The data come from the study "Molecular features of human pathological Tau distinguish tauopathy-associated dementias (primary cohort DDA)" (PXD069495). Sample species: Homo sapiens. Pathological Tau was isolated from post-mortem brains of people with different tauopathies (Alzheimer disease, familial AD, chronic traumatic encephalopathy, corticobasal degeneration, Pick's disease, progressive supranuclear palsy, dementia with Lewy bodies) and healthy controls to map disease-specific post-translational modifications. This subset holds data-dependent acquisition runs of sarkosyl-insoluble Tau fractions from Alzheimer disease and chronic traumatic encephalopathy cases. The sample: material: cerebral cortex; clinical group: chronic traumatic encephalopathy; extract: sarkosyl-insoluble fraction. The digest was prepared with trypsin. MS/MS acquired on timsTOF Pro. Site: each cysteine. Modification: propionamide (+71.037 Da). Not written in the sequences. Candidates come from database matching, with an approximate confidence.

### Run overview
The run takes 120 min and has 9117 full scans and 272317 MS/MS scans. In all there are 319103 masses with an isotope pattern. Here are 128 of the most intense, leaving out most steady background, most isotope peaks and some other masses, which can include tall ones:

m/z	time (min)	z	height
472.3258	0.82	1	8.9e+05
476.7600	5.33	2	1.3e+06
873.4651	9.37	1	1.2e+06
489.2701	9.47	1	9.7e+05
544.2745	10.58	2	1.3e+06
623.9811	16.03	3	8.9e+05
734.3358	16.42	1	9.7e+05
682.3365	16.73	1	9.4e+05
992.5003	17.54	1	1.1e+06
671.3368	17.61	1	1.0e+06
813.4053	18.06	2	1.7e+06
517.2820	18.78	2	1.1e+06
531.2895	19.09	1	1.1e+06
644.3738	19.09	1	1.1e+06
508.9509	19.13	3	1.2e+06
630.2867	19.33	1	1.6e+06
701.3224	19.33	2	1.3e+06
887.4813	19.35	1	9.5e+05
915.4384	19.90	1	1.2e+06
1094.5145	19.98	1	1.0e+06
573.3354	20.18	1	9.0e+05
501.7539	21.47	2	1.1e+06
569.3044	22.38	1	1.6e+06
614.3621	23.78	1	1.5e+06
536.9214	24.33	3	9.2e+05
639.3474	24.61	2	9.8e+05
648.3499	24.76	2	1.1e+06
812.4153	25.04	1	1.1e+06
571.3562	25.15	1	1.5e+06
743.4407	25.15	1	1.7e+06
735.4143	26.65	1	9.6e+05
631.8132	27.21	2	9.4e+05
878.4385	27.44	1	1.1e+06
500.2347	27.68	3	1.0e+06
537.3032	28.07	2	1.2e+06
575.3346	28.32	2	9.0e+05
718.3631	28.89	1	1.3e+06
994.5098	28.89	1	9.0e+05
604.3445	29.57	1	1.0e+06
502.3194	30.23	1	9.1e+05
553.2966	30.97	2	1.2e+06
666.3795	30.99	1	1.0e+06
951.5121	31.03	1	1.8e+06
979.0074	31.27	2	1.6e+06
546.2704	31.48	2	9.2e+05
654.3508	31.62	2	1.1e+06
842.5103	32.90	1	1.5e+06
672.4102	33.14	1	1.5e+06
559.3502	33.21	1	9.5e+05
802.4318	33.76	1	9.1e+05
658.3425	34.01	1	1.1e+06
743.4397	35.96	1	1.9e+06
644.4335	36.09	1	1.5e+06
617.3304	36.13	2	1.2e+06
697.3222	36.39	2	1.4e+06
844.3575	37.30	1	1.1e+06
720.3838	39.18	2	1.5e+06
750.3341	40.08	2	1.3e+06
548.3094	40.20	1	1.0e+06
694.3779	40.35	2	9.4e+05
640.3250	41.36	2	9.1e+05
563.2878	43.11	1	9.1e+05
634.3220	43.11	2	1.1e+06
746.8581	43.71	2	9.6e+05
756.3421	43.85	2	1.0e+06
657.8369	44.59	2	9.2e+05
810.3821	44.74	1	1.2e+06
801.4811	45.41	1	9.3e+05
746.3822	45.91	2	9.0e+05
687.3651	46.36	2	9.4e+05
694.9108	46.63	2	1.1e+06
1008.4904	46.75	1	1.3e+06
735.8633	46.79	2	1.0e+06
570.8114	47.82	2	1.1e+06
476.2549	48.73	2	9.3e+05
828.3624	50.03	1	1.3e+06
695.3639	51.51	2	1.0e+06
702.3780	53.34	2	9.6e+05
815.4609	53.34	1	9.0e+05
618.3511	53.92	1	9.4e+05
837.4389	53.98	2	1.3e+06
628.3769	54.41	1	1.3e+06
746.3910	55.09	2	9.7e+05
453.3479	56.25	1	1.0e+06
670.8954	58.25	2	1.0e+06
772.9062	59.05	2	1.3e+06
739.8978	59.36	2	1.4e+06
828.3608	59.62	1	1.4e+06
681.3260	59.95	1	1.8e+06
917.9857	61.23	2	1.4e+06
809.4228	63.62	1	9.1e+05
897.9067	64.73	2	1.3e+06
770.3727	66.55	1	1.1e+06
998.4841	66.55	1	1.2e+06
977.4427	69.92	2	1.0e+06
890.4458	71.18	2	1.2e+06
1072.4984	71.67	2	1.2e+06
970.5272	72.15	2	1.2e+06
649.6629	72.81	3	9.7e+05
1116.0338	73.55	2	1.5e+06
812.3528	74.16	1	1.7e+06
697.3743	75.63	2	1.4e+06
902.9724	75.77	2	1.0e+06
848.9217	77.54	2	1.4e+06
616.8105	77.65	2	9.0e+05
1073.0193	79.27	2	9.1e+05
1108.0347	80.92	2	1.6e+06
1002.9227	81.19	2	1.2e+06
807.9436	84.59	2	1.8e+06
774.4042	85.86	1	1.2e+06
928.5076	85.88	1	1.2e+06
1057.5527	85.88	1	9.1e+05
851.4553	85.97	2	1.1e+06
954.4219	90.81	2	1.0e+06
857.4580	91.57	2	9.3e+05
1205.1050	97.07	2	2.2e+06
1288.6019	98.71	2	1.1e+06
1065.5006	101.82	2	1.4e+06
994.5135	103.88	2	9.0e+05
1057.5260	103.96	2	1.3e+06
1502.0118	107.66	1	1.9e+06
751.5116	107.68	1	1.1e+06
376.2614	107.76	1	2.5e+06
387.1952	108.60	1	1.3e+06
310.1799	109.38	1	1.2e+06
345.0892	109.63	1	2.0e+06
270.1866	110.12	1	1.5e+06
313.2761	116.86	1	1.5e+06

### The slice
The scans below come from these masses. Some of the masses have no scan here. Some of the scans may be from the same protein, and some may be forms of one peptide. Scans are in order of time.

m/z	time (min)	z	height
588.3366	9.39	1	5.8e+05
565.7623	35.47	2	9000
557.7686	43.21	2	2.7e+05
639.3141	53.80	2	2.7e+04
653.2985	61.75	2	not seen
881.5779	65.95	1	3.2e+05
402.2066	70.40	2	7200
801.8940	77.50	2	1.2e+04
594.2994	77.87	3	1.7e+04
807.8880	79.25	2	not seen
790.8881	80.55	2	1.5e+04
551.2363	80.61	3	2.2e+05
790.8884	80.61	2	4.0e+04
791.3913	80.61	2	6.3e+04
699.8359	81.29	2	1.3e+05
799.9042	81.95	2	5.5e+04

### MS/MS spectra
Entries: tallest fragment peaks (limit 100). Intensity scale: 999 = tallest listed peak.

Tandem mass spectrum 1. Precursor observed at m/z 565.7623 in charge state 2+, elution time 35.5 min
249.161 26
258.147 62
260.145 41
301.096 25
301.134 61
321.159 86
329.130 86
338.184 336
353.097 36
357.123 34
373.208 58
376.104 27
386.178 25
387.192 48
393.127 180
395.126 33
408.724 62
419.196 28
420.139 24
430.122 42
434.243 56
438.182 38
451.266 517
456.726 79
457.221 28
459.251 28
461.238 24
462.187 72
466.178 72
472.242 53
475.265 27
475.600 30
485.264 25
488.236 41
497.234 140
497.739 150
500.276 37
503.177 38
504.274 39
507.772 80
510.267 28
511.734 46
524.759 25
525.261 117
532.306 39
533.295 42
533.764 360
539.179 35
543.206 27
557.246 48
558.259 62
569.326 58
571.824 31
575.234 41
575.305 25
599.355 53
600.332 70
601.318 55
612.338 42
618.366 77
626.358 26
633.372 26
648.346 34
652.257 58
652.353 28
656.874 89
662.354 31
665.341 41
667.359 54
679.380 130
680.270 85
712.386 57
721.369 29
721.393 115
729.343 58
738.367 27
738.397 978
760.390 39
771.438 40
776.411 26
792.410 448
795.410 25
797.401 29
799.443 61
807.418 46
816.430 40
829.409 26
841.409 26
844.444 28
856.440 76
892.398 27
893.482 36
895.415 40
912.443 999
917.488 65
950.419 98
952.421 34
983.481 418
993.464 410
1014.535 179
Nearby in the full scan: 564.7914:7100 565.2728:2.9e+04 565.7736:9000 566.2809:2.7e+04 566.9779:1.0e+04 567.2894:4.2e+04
What it could be:
- M(+15.99)ACCLLYR (prob. 99%)
From: Tubulin alpha-1B chain (TUBA1B, P68363) (or a close relative)
Explained peaks: 321.16 -> y2-NH3, 329.13 -> b3-CH4SO, 338.18 -> y2, 393.13 -> b3, 420.14 -> ACC internal, 434.24 -> y3-NH3, 451.27 -> y3, 456.73 -> y6++, 462.19 -> CCL internal, 503.18 -> b4-CH4SO, 533.76 -> prec-CH4SO++, 557.25 -> prec-NH3++, 721.37 -> y5-NH3, 729.34 -> b6-CH4SO, 738.40 -> y5, 895.42 -> y6-NH3, 912.44 -> y6, 983.48 -> y7

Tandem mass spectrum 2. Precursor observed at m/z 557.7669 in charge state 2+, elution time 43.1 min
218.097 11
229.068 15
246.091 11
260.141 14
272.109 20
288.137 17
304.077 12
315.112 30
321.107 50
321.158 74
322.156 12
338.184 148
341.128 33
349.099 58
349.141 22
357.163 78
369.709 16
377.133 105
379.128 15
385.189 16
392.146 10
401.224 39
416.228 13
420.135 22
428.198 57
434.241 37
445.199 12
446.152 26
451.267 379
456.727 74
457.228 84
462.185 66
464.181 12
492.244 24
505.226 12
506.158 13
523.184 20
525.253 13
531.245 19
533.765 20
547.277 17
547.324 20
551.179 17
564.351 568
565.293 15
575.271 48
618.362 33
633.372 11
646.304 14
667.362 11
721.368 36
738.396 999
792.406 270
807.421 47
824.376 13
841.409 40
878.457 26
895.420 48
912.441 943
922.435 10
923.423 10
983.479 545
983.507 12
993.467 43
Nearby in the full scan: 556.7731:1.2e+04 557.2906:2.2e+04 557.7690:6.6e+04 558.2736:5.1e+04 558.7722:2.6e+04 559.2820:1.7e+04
Relative to scan 1, this peptide measures about 15.99 Da lighter. Recurring here: scan 1's y2, y3, y5, y6, y6++ and y7. Shifted by that mass: that scan's b3 to 377.13.
What it could be:
- MACCLLYR (prob. 99%)
From: Tubulin alpha-1B chain (TUBA1B, P68363) (or a close relative)
Explained peaks: 218.10 -> AC-CO internal, 246.09 -> AC internal, 260.14 -> CL-CO internal, 288.14 -> CL internal, 321.11 -> CC-CO internal, 321.16 -> y2-NH3, 338.18 -> y2, 349.10 -> CC internal, 349.14 -> a3, 369.71 -> y5++, 377.13 -> b3, 401.22 -> CLL internal, 420.14 -> ACC internal, 434.24 -> y3-NH3, 451.27 -> y3, 456.73 -> y6++, 457.23 -> y6++ iso1, 462.19 -> CCL internal, 492.24 -> y7++, 523.18 -> a4, 547.32 -> y4-NH3, 551.18 -> b4, 564.35 -> y4, 575.27 -> CCLL internal, 721.37 -> y5-NH3, 738.40 -> y5, 895.42 -> y6-NH3, 912.44 -> y6, 983.48 -> y7

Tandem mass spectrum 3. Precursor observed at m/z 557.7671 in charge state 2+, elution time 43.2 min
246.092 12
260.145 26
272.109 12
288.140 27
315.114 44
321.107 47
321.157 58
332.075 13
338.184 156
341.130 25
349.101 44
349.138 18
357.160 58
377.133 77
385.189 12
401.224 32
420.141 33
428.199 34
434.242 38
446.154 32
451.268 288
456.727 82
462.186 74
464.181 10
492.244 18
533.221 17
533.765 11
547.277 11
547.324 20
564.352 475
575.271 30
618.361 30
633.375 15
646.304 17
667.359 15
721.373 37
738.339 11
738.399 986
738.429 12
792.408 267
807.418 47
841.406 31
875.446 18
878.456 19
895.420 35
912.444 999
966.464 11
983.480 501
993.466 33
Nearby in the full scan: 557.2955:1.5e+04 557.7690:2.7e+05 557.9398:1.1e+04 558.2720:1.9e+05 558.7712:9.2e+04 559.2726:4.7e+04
Same precursor as scan 2 and at about the same time. Recurring here: that scan's y2, y3, y4, y5, y6, y6++, y7 and y7++.
What it could be:
- MACCLLYR (prob. 99%)
From: Tubulin alpha-1B chain (TUBA1B, P68363) (or a close relative)
Explained peaks: 246.09 -> AC internal, 260.15 -> CL-CO internal, 288.14 -> CL internal, 321.11 -> CC-CO internal, 321.16 -> y2-NH3, 338.18 -> y2, 349.10 -> CC internal, 349.14 -> a3, 377.13 -> b3, 401.22 -> CLL internal, 420.14 -> ACC internal, 434.24 -> y3-NH3, 451.27 -> y3, 456.73 -> y6++, 462.19 -> CCL internal, 492.24 -> y7++, 533.22 -> ACCL internal, 547.32 -> y4-NH3, 564.35 -> y4, 575.27 -> CCLL internal, 721.37 -> y5-NH3, 738.40 -> y5, 895.42 -> y6-NH3, 912.44 -> y6, 966.46 -> y7-NH3, 983.48 -> y7

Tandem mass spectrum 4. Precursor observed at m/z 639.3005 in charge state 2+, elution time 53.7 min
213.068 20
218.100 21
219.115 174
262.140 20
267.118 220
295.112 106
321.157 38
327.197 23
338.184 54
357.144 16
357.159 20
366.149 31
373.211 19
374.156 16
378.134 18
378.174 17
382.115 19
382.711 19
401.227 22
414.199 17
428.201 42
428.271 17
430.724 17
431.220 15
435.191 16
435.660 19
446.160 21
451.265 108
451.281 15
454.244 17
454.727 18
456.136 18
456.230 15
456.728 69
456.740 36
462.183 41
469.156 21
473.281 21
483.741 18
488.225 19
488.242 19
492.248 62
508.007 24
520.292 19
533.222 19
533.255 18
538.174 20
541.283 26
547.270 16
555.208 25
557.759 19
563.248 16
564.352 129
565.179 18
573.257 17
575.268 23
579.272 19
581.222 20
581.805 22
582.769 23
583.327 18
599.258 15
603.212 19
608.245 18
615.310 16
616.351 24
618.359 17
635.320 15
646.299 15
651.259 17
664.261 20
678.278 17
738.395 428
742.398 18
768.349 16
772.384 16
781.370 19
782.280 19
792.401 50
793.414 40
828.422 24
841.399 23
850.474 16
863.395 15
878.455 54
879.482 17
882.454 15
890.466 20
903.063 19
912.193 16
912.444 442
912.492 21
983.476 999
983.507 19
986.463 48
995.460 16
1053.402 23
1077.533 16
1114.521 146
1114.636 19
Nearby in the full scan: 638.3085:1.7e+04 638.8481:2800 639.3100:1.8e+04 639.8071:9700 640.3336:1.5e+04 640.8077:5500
Compared with scan 3, this peptide measures about 163.07 Da heavier. The peaks in common include that scan's y2, y3, y4, y5, y6, y6++, y7 and y7++.
What it could be:
- YMACCLLYR (prob. 99%)
From: Tubulin alpha-1B chain (TUBA1B, P68363) (or a close relative)
Explained peaks: 267.12 -> a2, 295.11 -> b2, 321.16 -> y2-NH3, 338.18 -> y2, 366.15 -> b3, 451.27 -> y3, 456.73 -> y6++, 462.18 -> CCL internal, 492.25 -> y7++, 533.22 -> ACCL internal, 557.76 -> y8++, 564.35 -> y4, 575.27 -> CCLL internal, 738.40 -> y5, 912.44 -> y6, 983.48 -> y7, 1114.52 -> y8

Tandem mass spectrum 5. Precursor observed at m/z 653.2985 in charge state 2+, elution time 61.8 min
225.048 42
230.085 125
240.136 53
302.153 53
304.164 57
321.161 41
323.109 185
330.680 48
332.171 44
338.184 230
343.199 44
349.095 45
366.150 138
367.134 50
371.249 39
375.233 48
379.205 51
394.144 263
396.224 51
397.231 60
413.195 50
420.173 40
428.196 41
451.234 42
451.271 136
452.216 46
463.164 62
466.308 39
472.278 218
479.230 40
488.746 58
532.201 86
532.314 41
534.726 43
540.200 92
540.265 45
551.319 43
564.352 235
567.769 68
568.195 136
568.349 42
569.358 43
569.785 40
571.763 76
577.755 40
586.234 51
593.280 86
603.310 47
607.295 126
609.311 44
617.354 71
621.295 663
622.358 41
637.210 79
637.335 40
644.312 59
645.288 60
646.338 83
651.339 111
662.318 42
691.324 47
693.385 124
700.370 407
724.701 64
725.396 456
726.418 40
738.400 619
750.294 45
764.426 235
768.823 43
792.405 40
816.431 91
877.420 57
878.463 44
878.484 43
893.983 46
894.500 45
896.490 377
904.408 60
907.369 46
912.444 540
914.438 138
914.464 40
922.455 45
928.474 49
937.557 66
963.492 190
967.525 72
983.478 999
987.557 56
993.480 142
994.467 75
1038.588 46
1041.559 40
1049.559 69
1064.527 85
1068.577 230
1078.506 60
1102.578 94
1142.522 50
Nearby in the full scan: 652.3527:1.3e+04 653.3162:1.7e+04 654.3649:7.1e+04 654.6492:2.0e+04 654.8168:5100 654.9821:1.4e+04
What it could be: unknown

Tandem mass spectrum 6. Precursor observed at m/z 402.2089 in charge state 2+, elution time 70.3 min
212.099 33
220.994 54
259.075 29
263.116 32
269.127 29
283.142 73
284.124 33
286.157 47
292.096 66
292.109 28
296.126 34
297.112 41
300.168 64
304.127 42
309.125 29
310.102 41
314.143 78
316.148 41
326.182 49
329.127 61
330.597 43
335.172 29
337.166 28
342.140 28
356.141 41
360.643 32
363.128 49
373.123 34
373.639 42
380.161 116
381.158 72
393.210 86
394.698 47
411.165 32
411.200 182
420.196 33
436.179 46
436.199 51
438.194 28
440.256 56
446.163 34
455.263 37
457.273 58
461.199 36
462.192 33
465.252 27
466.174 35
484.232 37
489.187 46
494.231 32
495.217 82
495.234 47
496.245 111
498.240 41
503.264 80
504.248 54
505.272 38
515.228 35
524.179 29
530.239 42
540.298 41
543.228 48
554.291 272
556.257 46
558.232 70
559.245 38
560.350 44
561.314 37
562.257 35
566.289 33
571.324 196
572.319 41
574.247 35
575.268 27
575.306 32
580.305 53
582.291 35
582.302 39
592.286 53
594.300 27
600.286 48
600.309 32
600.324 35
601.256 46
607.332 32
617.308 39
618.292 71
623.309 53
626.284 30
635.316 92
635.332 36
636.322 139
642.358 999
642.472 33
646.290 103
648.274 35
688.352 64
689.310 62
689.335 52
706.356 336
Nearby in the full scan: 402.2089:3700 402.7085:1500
What it could be:
- PANQM(+15.99)VK (prob. 98%)
From: Tubulin alpha-1B chain (TUBA1B, P68363) (or a close relative)
Explained peaks: 283.14 -> b3, 393.21 -> y3, 411.20 -> b4, 503.26 -> y4-H2O, 504.25 -> y4-NH3, 530.24 -> a5, 558.23 -> b5, 618.29 -> y5-NH3, 635.32 -> y5, 642.36 -> y6-CH4SO, 689.34 -> y6-NH3, 706.36 -> y6

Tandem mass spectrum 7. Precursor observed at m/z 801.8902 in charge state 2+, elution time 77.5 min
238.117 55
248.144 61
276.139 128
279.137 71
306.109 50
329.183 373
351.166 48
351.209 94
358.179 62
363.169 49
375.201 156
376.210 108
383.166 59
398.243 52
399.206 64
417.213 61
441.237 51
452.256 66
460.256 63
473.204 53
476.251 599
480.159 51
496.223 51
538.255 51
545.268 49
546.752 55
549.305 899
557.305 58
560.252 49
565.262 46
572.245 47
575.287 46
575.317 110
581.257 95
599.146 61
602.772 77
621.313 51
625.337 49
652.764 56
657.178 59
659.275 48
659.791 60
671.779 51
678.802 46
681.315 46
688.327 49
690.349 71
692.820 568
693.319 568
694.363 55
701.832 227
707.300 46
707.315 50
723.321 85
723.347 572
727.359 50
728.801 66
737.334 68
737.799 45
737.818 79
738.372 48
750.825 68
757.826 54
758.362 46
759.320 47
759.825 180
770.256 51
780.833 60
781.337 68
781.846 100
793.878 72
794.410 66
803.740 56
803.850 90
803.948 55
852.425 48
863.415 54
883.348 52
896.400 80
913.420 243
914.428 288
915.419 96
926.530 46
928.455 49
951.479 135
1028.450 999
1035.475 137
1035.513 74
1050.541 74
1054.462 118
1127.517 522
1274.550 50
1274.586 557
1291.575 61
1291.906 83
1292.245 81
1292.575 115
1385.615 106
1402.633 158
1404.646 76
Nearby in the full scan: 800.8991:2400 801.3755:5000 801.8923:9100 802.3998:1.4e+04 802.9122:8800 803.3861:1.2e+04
What it could be:
- SIQFVDW(+3.99)CPTGFK (prob. 90%)
From: Tubulin alpha-1B chain (TUBA1B, P68363) (or a close relative)
Explained peaks: 306.11 -> DW(+3.99) internal, 329.18 -> b3, 351.21 -> y3, 375.20 -> QFV internal, 452.26 -> y4, 476.25 -> b4, 549.31 -> y5, 557.31 -> b5-H2O, 575.32 -> b5, 690.35 -> b6, 692.82 -> y11-H2O++, 693.32 -> y11-NH3++, 701.83 -> y11++, 723.35 -> y6, 758.36 -> y12++, 896.40 -> y7-NH3, 913.42 -> y7, 1028.45 -> y8, 1054.46 -> b8, 1127.52 -> y9, 1274.59 -> y10, 1291.58 -> b11-H2O, 1292.58 -> b11-NH3, 1385.62 -> y11-NH3, 1402.63 -> y11

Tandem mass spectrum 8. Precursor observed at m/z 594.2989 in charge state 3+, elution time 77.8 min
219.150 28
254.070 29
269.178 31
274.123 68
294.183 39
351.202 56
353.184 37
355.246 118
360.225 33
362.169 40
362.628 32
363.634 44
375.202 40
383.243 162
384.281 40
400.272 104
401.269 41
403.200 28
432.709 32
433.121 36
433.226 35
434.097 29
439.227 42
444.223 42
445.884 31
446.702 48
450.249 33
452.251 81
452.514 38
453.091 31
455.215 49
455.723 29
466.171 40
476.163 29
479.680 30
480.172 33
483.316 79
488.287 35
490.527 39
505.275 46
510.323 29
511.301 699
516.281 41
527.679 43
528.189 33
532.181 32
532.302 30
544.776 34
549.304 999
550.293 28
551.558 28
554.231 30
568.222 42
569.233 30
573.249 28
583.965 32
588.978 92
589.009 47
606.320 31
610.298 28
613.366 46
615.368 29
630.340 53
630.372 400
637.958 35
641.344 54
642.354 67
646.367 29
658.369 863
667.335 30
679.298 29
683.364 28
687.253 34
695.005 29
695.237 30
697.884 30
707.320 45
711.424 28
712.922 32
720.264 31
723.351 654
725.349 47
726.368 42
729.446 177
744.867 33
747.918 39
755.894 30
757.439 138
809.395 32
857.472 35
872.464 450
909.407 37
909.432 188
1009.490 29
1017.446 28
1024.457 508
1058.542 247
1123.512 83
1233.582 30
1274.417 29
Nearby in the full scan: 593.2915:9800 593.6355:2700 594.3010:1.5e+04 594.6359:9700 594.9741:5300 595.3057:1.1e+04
Against scan 7, this peptide measures about 178.11 Da heavier. The peaks in common include that scan's y3, y4, y5 and y6.
What it could be:
- (+26.02)-RSIQFVDWCPTGFK (prob. 85%)
- none of these (prob. 15%)
From: Tubulin alpha-1B chain (TUBA1B, P68363) (or a close relative)
Explained peaks: 294.18 -> y2, 351.20 -> y3, 355.25 -> a3, 362.17 -> FVD internal, 375.20 -> QFV internal, 383.24 -> b3, 403.20 -> PTGF internal, 446.70 -> y7-NH3++, 452.25 -> y4, 455.22 -> y7++, 476.16 -> DWC internal, 488.29 -> IQFV internal, 511.30 -> b4, 549.30 -> y5, 630.37 -> a5, 641.34 -> b5-NH3, 658.37 -> b5, 723.35 -> y6, 729.45 -> a6, 757.44 -> b6, 872.46 -> b7, 909.43 -> y7, 1024.46 -> y8, 1058.54 -> b8, 1123.51 -> y9

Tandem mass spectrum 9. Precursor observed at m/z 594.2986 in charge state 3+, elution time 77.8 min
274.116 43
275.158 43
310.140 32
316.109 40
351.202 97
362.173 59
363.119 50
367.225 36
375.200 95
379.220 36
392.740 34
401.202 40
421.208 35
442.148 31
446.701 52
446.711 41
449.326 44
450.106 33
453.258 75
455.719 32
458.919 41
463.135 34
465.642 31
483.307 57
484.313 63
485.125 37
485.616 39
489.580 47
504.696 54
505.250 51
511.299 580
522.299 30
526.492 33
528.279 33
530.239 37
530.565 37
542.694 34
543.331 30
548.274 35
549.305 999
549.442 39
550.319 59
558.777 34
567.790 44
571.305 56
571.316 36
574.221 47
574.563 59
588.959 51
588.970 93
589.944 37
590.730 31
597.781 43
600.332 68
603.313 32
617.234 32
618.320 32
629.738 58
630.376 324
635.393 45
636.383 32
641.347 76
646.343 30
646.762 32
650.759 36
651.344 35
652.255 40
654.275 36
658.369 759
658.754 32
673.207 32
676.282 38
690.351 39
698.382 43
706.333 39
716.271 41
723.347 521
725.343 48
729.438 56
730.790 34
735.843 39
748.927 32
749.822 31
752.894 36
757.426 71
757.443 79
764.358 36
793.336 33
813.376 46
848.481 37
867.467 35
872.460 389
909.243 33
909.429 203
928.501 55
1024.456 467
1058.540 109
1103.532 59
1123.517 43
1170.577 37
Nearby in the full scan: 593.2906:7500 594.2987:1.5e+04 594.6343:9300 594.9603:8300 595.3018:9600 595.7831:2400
Same precursor as scan 8 and at about the same time. The peaks in common include scan 8's b7, b8, y3, y5, y6, y7, y8 and y9.
What it could be:
- (+26.02)-RSIQFVDWCPTGFK (prob. 75%)
- none of these (prob. 25%)
From: Tubulin alpha-1B chain (TUBA1B, P68363) (or a close relative), if the peptide is right
Explained peaks: 275.16 -> y5++, 351.20 -> y3, 362.17 -> y6++, 375.20 -> QFV internal, 379.22 -> b6++, 446.70 -> y7-NH3++, 511.30 -> b4, 549.31 -> y5, 630.38 -> a5, 641.35 -> b5-NH3, 658.37 -> b5, 706.33 -> y6-NH3, 723.35 -> y6, 729.44 -> a6, 735.84 -> b12-NH3++, 757.44 -> b6, 872.46 -> b7, 909.43 -> y7, 1024.46 -> y8, 1058.54 -> b8, 1123.52 -> y9

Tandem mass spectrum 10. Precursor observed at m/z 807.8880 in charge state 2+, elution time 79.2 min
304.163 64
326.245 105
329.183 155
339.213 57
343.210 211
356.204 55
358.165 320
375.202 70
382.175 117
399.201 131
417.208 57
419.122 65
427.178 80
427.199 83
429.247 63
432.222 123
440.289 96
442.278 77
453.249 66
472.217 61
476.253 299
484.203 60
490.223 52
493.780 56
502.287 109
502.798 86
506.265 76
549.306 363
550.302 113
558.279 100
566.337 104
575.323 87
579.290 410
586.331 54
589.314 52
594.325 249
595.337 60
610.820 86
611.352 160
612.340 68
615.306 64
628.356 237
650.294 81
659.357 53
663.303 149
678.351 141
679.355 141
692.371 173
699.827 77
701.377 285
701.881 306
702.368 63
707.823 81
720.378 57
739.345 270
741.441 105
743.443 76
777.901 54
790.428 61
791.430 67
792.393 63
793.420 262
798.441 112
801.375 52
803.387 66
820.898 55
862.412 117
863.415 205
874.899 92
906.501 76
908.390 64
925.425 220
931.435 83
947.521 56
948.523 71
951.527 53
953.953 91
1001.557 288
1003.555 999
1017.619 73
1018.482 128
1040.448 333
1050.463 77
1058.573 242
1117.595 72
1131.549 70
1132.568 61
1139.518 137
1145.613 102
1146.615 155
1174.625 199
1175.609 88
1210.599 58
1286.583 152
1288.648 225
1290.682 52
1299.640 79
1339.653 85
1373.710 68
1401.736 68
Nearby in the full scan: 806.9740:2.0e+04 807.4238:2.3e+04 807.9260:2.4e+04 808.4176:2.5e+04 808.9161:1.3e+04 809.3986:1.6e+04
What it could be:
- SIQFVDW(+15.99)CPTGFK (prob. 20%)
- SIQFVDWCP(+15.99)TGFK (prob. 15%)
- none of these (prob. 65%)
From: Tubulin alpha-1B chain (TUBA1B, P68363) (or a close relative), if the peptide is right
Explained peaks, assuming the first: 329.18 -> b3, 476.25 -> b4, 549.31 -> y5, 575.32 -> b5, 707.82 -> y11++, 908.39 -> y7-NH3, 925.43 -> y7, 1040.45 -> y8, 1139.52 -> y9, 1286.58 -> y10

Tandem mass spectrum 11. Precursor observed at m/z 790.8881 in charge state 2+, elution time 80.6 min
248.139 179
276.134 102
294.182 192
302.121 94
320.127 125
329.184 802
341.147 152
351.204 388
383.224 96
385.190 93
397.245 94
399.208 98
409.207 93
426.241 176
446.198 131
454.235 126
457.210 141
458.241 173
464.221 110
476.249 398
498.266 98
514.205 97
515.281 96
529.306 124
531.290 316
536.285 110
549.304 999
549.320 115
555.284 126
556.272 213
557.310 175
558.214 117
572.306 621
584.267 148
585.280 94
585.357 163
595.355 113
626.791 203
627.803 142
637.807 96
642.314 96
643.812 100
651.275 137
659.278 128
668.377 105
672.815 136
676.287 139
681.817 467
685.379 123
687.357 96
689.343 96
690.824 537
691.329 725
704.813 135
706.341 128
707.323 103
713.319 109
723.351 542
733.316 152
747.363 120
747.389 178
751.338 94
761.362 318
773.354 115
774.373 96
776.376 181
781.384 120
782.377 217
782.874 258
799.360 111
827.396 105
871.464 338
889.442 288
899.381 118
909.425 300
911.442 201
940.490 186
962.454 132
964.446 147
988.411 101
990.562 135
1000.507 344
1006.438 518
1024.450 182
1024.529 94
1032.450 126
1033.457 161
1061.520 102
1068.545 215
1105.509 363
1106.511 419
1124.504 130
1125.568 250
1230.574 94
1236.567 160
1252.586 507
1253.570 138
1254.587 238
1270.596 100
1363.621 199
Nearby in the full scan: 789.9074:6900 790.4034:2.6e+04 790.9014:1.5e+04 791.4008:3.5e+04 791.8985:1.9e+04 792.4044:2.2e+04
Against scan 7, the neutral mass is about 22.00 Da lighter. Recurring here: that scan's b3, b4, y3, y5 and y6. Moved by the same mass, divided by the ion's charge: that scan's b8 to 1032.45, y8 to 1006.44, y9 to 1105.51, y10 to 1252.59, y11++ to 690.82.
What it could be:
- SIQFVD(-18.01)WCPTGFK (prob. 90%)
From: Tubulin alpha-1B chain (TUBA1B, P68363) (or a close relative)
Explained peaks: 294.18 -> y2, 329.18 -> b3, 351.20 -> y3, 458.24 -> b4-H2O, 476.25 -> b4, 531.29 -> y5-H2O, 549.30 -> y5, 557.31 -> b5-H2O, 626.79 -> y10++, 681.82 -> y11-H2O++, 690.82 -> y11++, 691.33 -> y11++ iso1, 723.35 -> y6, 747.36 -> y12++, 782.38 -> prec-NH3++, 782.87 -> prec-NH3++ iso1, 909.43 -> y7, 1006.44 -> y8, 1032.45 -> b8, 1033.46 -> b8 iso1, 1105.51 -> y9, 1106.51 -> y9 iso1, 1230.57 -> b10, 1252.59 -> y10, 1363.62 -> y11-NH3

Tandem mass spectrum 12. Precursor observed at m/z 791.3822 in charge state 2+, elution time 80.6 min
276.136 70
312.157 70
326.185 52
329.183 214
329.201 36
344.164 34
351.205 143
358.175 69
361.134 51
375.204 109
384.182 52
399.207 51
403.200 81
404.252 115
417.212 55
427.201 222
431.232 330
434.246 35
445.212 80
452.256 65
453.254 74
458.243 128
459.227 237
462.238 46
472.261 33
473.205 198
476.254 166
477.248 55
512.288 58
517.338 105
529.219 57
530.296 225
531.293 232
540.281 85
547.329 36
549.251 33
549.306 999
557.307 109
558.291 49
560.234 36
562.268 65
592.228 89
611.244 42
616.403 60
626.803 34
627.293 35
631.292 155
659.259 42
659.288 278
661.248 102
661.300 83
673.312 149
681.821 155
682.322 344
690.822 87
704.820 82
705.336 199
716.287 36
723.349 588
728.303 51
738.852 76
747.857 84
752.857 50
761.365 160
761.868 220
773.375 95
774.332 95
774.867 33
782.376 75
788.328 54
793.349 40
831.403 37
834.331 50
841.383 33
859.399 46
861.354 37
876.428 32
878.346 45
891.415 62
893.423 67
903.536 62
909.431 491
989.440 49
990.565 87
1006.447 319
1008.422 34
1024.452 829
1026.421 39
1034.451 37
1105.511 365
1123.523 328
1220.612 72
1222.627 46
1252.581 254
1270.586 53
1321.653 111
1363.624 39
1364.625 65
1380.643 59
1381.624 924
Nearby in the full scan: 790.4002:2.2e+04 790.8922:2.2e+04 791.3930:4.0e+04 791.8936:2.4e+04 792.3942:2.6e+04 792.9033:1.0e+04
Relative to scan 11, this peptide measures about 0.99 Da heavier. The peaks in common include scan 11's y3, y5, y6 and y7. Shifted by that mass, divided by the ion's charge: that scan's y12++ to 747.86.
What it could be:
- SIQ(-17.03)FVDWCPTGFK (prob. 70%)
- none of these (prob. 30%)
From: Tubulin alpha-1B chain (TUBA1B, P68363) (or a close relative), if the peptide is right
Explained peaks: 312.16 -> b3, 351.21 -> y3, 358.18 -> Q(-17.03)FV internal, 361.13 -> WC internal, 403.20 -> PTGF internal, 431.23 -> a4, 434.25 -> y4-H2O, 452.26 -> y4, 459.23 -> b4, 473.21 -> Q(-17.03)FVD internal, 530.30 -> a5, 531.29 -> y5-H2O, 540.28 -> b5-H2O, 549.31 -> y5, 558.29 -> b5, 562.27 -> y9++, 626.80 -> y10-H2O++, 627.29 -> y10-NH3++, 673.31 -> b6, 682.32 -> y11-H2O++, 705.34 -> y6-H2O, 723.35 -> y6, 738.85 -> y12-H2O++, 747.86 -> y12++, 782.38 -> prec-H2O++, 831.40 -> a7, 841.38 -> b7-H2O, 859.40 -> b7, 891.42 -> y7-H2O, 909.43 -> y7, 1006.45 -> y8-H2O, 1024.45 -> y8, 1105.51 -> y9-H2O, 1123.52 -> y9, 1252.58 -> y10-H2O, 1270.59 -> y10, 1363.62 -> y11-H2O, 1364.63 -> y11-NH3, 1381.62 -> y11

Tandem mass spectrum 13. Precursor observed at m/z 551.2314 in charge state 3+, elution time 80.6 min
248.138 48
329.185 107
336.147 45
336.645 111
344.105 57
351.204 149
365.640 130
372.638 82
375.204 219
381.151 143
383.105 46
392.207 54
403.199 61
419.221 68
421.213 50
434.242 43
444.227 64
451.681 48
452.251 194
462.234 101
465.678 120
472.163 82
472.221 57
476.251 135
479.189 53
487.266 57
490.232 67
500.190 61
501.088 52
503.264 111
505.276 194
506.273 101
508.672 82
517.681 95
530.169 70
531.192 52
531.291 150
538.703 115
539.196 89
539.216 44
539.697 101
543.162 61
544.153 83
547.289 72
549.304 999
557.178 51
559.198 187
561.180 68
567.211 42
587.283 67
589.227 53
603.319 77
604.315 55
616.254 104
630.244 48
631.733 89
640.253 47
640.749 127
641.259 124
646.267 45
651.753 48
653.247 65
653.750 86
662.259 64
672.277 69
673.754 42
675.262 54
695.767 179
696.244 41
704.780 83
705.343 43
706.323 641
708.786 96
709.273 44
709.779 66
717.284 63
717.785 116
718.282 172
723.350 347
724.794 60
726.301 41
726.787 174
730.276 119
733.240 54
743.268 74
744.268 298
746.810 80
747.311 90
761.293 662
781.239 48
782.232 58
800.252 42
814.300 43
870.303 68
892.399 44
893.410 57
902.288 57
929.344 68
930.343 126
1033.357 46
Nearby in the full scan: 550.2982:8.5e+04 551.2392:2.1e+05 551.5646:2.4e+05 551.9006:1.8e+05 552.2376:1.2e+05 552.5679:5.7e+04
Compared with scan 7, this peptide measures about 48.91 Da heavier. Shared peaks include scan 7's b3, b4, y3, y4, y5 and y6.
What it could be:
- SIQFVDWCPTGFK plus an iron(III) ion in place of three protons (+52.911 Da), site not determined (prob. 90%)
From: Tubulin alpha-1B chain (TUBA1B, P68363) (or a close relative)
Explained peaks: 329.19 -> b3, 351.20 -> y3, 375.20 -> QFV internal, 403.20 -> PTGF internal, 434.24 -> y4-H2O, 452.25 -> y4, 476.25 -> b4, 531.29 -> y5-H2O, 539.20 -> y8++, 539.70 -> y8++ iso1, 549.30 -> y5, 653.25 -> y10-H2O++, 653.75 -> y10-NH3++, 662.26 -> y10++, 705.34 -> y6-H2O, 706.32 -> y6-NH3, 717.28 -> y11-H2O++, 717.79 -> y11-NH3++, 718.28 -> y11-NH3++ iso1, 723.35 -> y6, 743.27 -> b6, 892.40 -> y7-NH3, 929.34 -> b7

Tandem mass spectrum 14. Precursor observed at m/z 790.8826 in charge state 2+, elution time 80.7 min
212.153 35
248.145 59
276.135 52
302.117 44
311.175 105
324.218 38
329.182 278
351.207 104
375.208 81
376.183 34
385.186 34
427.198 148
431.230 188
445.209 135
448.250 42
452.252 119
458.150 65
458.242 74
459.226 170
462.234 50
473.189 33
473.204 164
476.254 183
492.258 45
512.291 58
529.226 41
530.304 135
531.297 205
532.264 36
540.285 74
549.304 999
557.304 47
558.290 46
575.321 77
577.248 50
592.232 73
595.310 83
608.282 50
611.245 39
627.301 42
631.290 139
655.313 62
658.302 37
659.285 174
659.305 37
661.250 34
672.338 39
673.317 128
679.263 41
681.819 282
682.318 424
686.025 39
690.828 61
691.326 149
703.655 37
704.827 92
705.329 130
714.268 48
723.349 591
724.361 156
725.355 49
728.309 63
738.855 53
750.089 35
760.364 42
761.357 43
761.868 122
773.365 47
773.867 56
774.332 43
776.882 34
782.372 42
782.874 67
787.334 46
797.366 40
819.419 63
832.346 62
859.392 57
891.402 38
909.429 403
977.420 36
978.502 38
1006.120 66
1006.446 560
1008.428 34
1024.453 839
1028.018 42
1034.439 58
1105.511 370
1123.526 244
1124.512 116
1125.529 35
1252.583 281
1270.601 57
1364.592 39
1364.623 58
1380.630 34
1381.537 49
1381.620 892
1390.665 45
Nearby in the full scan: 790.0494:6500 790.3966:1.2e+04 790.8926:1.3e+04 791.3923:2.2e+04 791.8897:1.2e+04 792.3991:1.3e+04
Same precursor as scan 11 and at about the same time. The peaks in common include that scan's y3, y5, y6, y7, y8, y9, y10 and y11++.
What it could be:
- SIQFVD(-18.01)WCPTGFK (prob. 90%)
From: Tubulin alpha-1B chain (TUBA1B, P68363) (or a close relative)
Explained peaks: 276.14 -> QF internal, 311.18 -> b3-H2O, 329.18 -> b3, 351.21 -> y3, 452.25 -> y4, 458.15 -> D(-18.01)WC internal, 458.24 -> b4-H2O, 459.23 -> b4-NH3, 476.25 -> b4, 531.30 -> y5-H2O, 549.30 -> y5, 557.30 -> b5-H2O, 558.29 -> b5-NH3, 575.32 -> b5, 655.31 -> b6-NH3, 672.34 -> b6, 681.82 -> y11-H2O++, 682.32 -> y11-NH3++, 690.83 -> y11++, 705.33 -> y6-H2O, 723.35 -> y6, 738.86 -> y12-NH3++, 782.37 -> prec-NH3++, 782.87 -> prec-NH3++ iso1, 909.43 -> y7, 1006.45 -> y8, 1105.51 -> y9, 1252.58 -> y10, 1380.63 -> y11

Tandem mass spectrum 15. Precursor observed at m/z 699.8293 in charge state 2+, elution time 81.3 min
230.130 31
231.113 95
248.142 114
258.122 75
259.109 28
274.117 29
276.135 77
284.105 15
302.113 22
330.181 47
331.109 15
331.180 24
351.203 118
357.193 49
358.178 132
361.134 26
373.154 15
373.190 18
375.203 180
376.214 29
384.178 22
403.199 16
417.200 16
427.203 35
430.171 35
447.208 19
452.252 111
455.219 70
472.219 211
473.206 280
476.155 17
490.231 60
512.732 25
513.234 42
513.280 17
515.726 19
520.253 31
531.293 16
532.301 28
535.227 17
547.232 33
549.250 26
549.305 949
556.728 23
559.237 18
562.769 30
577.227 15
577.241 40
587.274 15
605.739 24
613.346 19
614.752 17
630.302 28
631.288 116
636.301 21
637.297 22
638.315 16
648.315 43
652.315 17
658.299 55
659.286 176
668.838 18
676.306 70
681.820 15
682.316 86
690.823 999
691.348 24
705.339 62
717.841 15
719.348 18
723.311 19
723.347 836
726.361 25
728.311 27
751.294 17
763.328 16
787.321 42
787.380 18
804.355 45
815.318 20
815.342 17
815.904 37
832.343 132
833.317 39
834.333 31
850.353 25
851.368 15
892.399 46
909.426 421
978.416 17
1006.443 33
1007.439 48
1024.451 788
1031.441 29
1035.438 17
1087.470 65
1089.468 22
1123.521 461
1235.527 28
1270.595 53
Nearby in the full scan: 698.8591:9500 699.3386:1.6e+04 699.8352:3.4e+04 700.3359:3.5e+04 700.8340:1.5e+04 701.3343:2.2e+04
Compared with scan 14, this peptide measures about 182.11 Da lighter. Recurring here: that scan's y3, y4, y5, y6 and y7. Moved by the same mass: scan 14's b6 to 490.23 (b4 here).
What it could be:
- QFVDWCPTGFK (prob. 99%)
From: Tubulin alpha-1B chain (TUBA1B, P68363) (or a close relative)
Explained peaks: 248.14 -> a2, 258.12 -> b2-H2O, 259.11 -> b2-NH3, 274.12 -> DW-CO internal, 276.14 -> b2, 302.11 -> DW internal, 351.20 -> y3, 357.19 -> b3-H2O, 358.18 -> b3-NH3, 361.13 -> WC internal, 373.15 -> CPT internal, 375.20 -> b3, 403.20 -> PTGF internal, 452.25 -> y4, 455.22 -> y7++, 472.22 -> b4-H2O, 473.21 -> b4-NH3, 490.23 -> b4, 512.73 -> y8++, 531.29 -> y5-H2O, 549.31 -> y5, 559.24 -> WCPT internal, 648.32 -> a5, 658.30 -> b5-H2O, 659.29 -> b5-NH3, 676.31 -> b5, 690.82 -> prec-H2O++, 705.34 -> y6-H2O, 723.35 -> y6, 832.34 -> b6-H2O, 833.32 -> b6-NH3, 850.35 -> b6, 892.40 -> y7-NH3, 909.43 -> y7, 1006.44 -> y8-H2O, 1007.44 -> y8-NH3, 1024.45 -> y8, 1031.44 -> b8-NH3, 1087.47 -> b9-H2O, 1123.52 -> y9, 1235.53 -> b10-NH3, 1270.60 -> y10

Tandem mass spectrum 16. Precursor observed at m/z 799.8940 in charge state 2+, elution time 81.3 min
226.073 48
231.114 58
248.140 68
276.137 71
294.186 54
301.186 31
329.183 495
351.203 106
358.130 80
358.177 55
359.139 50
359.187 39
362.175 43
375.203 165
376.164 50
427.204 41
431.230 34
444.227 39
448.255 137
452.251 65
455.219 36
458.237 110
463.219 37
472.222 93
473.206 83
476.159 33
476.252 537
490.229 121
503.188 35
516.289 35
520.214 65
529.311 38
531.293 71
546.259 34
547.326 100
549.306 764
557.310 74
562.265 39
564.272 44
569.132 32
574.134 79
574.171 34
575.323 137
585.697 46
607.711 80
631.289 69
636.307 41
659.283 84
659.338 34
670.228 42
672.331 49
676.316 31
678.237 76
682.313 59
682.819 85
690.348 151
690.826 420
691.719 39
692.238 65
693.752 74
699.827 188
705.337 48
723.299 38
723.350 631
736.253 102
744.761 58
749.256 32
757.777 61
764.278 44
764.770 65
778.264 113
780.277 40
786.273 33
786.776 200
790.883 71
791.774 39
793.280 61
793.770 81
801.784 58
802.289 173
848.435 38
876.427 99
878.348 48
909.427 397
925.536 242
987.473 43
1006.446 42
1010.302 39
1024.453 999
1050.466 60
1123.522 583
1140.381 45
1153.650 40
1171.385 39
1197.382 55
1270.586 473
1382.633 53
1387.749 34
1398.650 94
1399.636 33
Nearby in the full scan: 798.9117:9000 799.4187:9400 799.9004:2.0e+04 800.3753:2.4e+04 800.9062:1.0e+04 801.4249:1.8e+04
Against scan 7, this peptide measures about 3.99 Da lighter. The peaks in common include that scan's b3, b4, b5, b6, y3, y4, y5 and y6. Shifted by that mass: scan 7's b8 to 1050.47, y7 to 909.43, y8 to 1024.45, y9 to 1123.52, y10 to 1270.59.
What it could be:
- SIQFVDWCPTGFK (prob. 99%)
From: Tubulin alpha-1B chain (TUBA1B, P68363) (or a close relative)
Explained peaks: 294.19 -> y2, 301.19 -> a3, 329.18 -> b3, 351.20 -> y3, 362.18 -> y6++, 375.20 -> QFV internal, 448.26 -> a4, 452.25 -> y4, 455.22 -> y7++, 458.24 -> b4-H2O, 476.16 -> DWC internal, 476.25 -> b4, 490.23 -> QFVD internal, 531.29 -> y5-H2O, 547.33 -> a5, 549.31 -> y5, 557.31 -> b5-H2O, 562.27 -> y9++, 575.32 -> b5, 672.33 -> b6-H2O, 690.35 -> b6, 690.83 -> y11-H2O++, 699.83 -> y11++, 705.34 -> y6-H2O, 723.35 -> y6, 790.88 -> prec-H2O++, 848.44 -> a7, 876.43 -> b7, 909.43 -> y7, 1006.45 -> y8-H2O, 1024.45 -> y8, 1050.47 -> b8, 1123.52 -> y9, 1270.59 -> y10, 1398.65 -> y11

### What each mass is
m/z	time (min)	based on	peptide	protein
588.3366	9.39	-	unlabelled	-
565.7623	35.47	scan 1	M(+15.99)ACCLLYR	TUBA1B (or a close relative)
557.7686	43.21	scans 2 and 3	MACCLLYR	TUBA1B (or a close relative)
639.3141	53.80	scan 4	YMACCLLYR	TUBA1B (or a close relative)
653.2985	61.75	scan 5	unlabelled	-
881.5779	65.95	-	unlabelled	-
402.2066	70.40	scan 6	PANQM(+15.99)VK	TUBA1B (or a close relative)
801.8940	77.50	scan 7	SIQFVDW(+3.99)CPTGFK	TUBA1B (or a close relative)
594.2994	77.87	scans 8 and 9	(+26.02)-RSIQFVDWCPTGFK	TUBA1B (or a close relative)
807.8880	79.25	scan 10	SIQFVDW(+15.99)CPTGFK (only a guess)	TUBA1B (or a close relative), if the peptide is right
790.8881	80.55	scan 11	SIQFVD(-18.01)WCPTGFK	TUBA1B (or a close relative)
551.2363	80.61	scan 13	SIQFVDWCPTGFK with an iron(III) ion in place of three protons (+52.911 Da); the site is not settled	TUBA1B (or a close relative)
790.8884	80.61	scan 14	SIQFVD(-18.01)WCPTGFK	TUBA1B (or a close relative)
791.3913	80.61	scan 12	SIQ(-17.03)FVDWCPTGFK (uncertain)	TUBA1B (or a close relative), if the peptide is right
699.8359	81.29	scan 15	QFVDWCPTGFK	TUBA1B (or a close relative)
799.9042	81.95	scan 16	SIQFVDWCPTGFK	TUBA1B (or a close relative)

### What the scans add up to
- Scans 1, 2, 3, 4, 6, 7, 8, 11, 13, 14, 15 and 16: 6 peptides of Tubulin alpha-1B chain (TUBA1B, P68363). These scans cover residues 298-304, 312-320 and 339-352 of its 451 residues. Each could also come from a close relative. Scans 9, 10 and 12 may belong here too.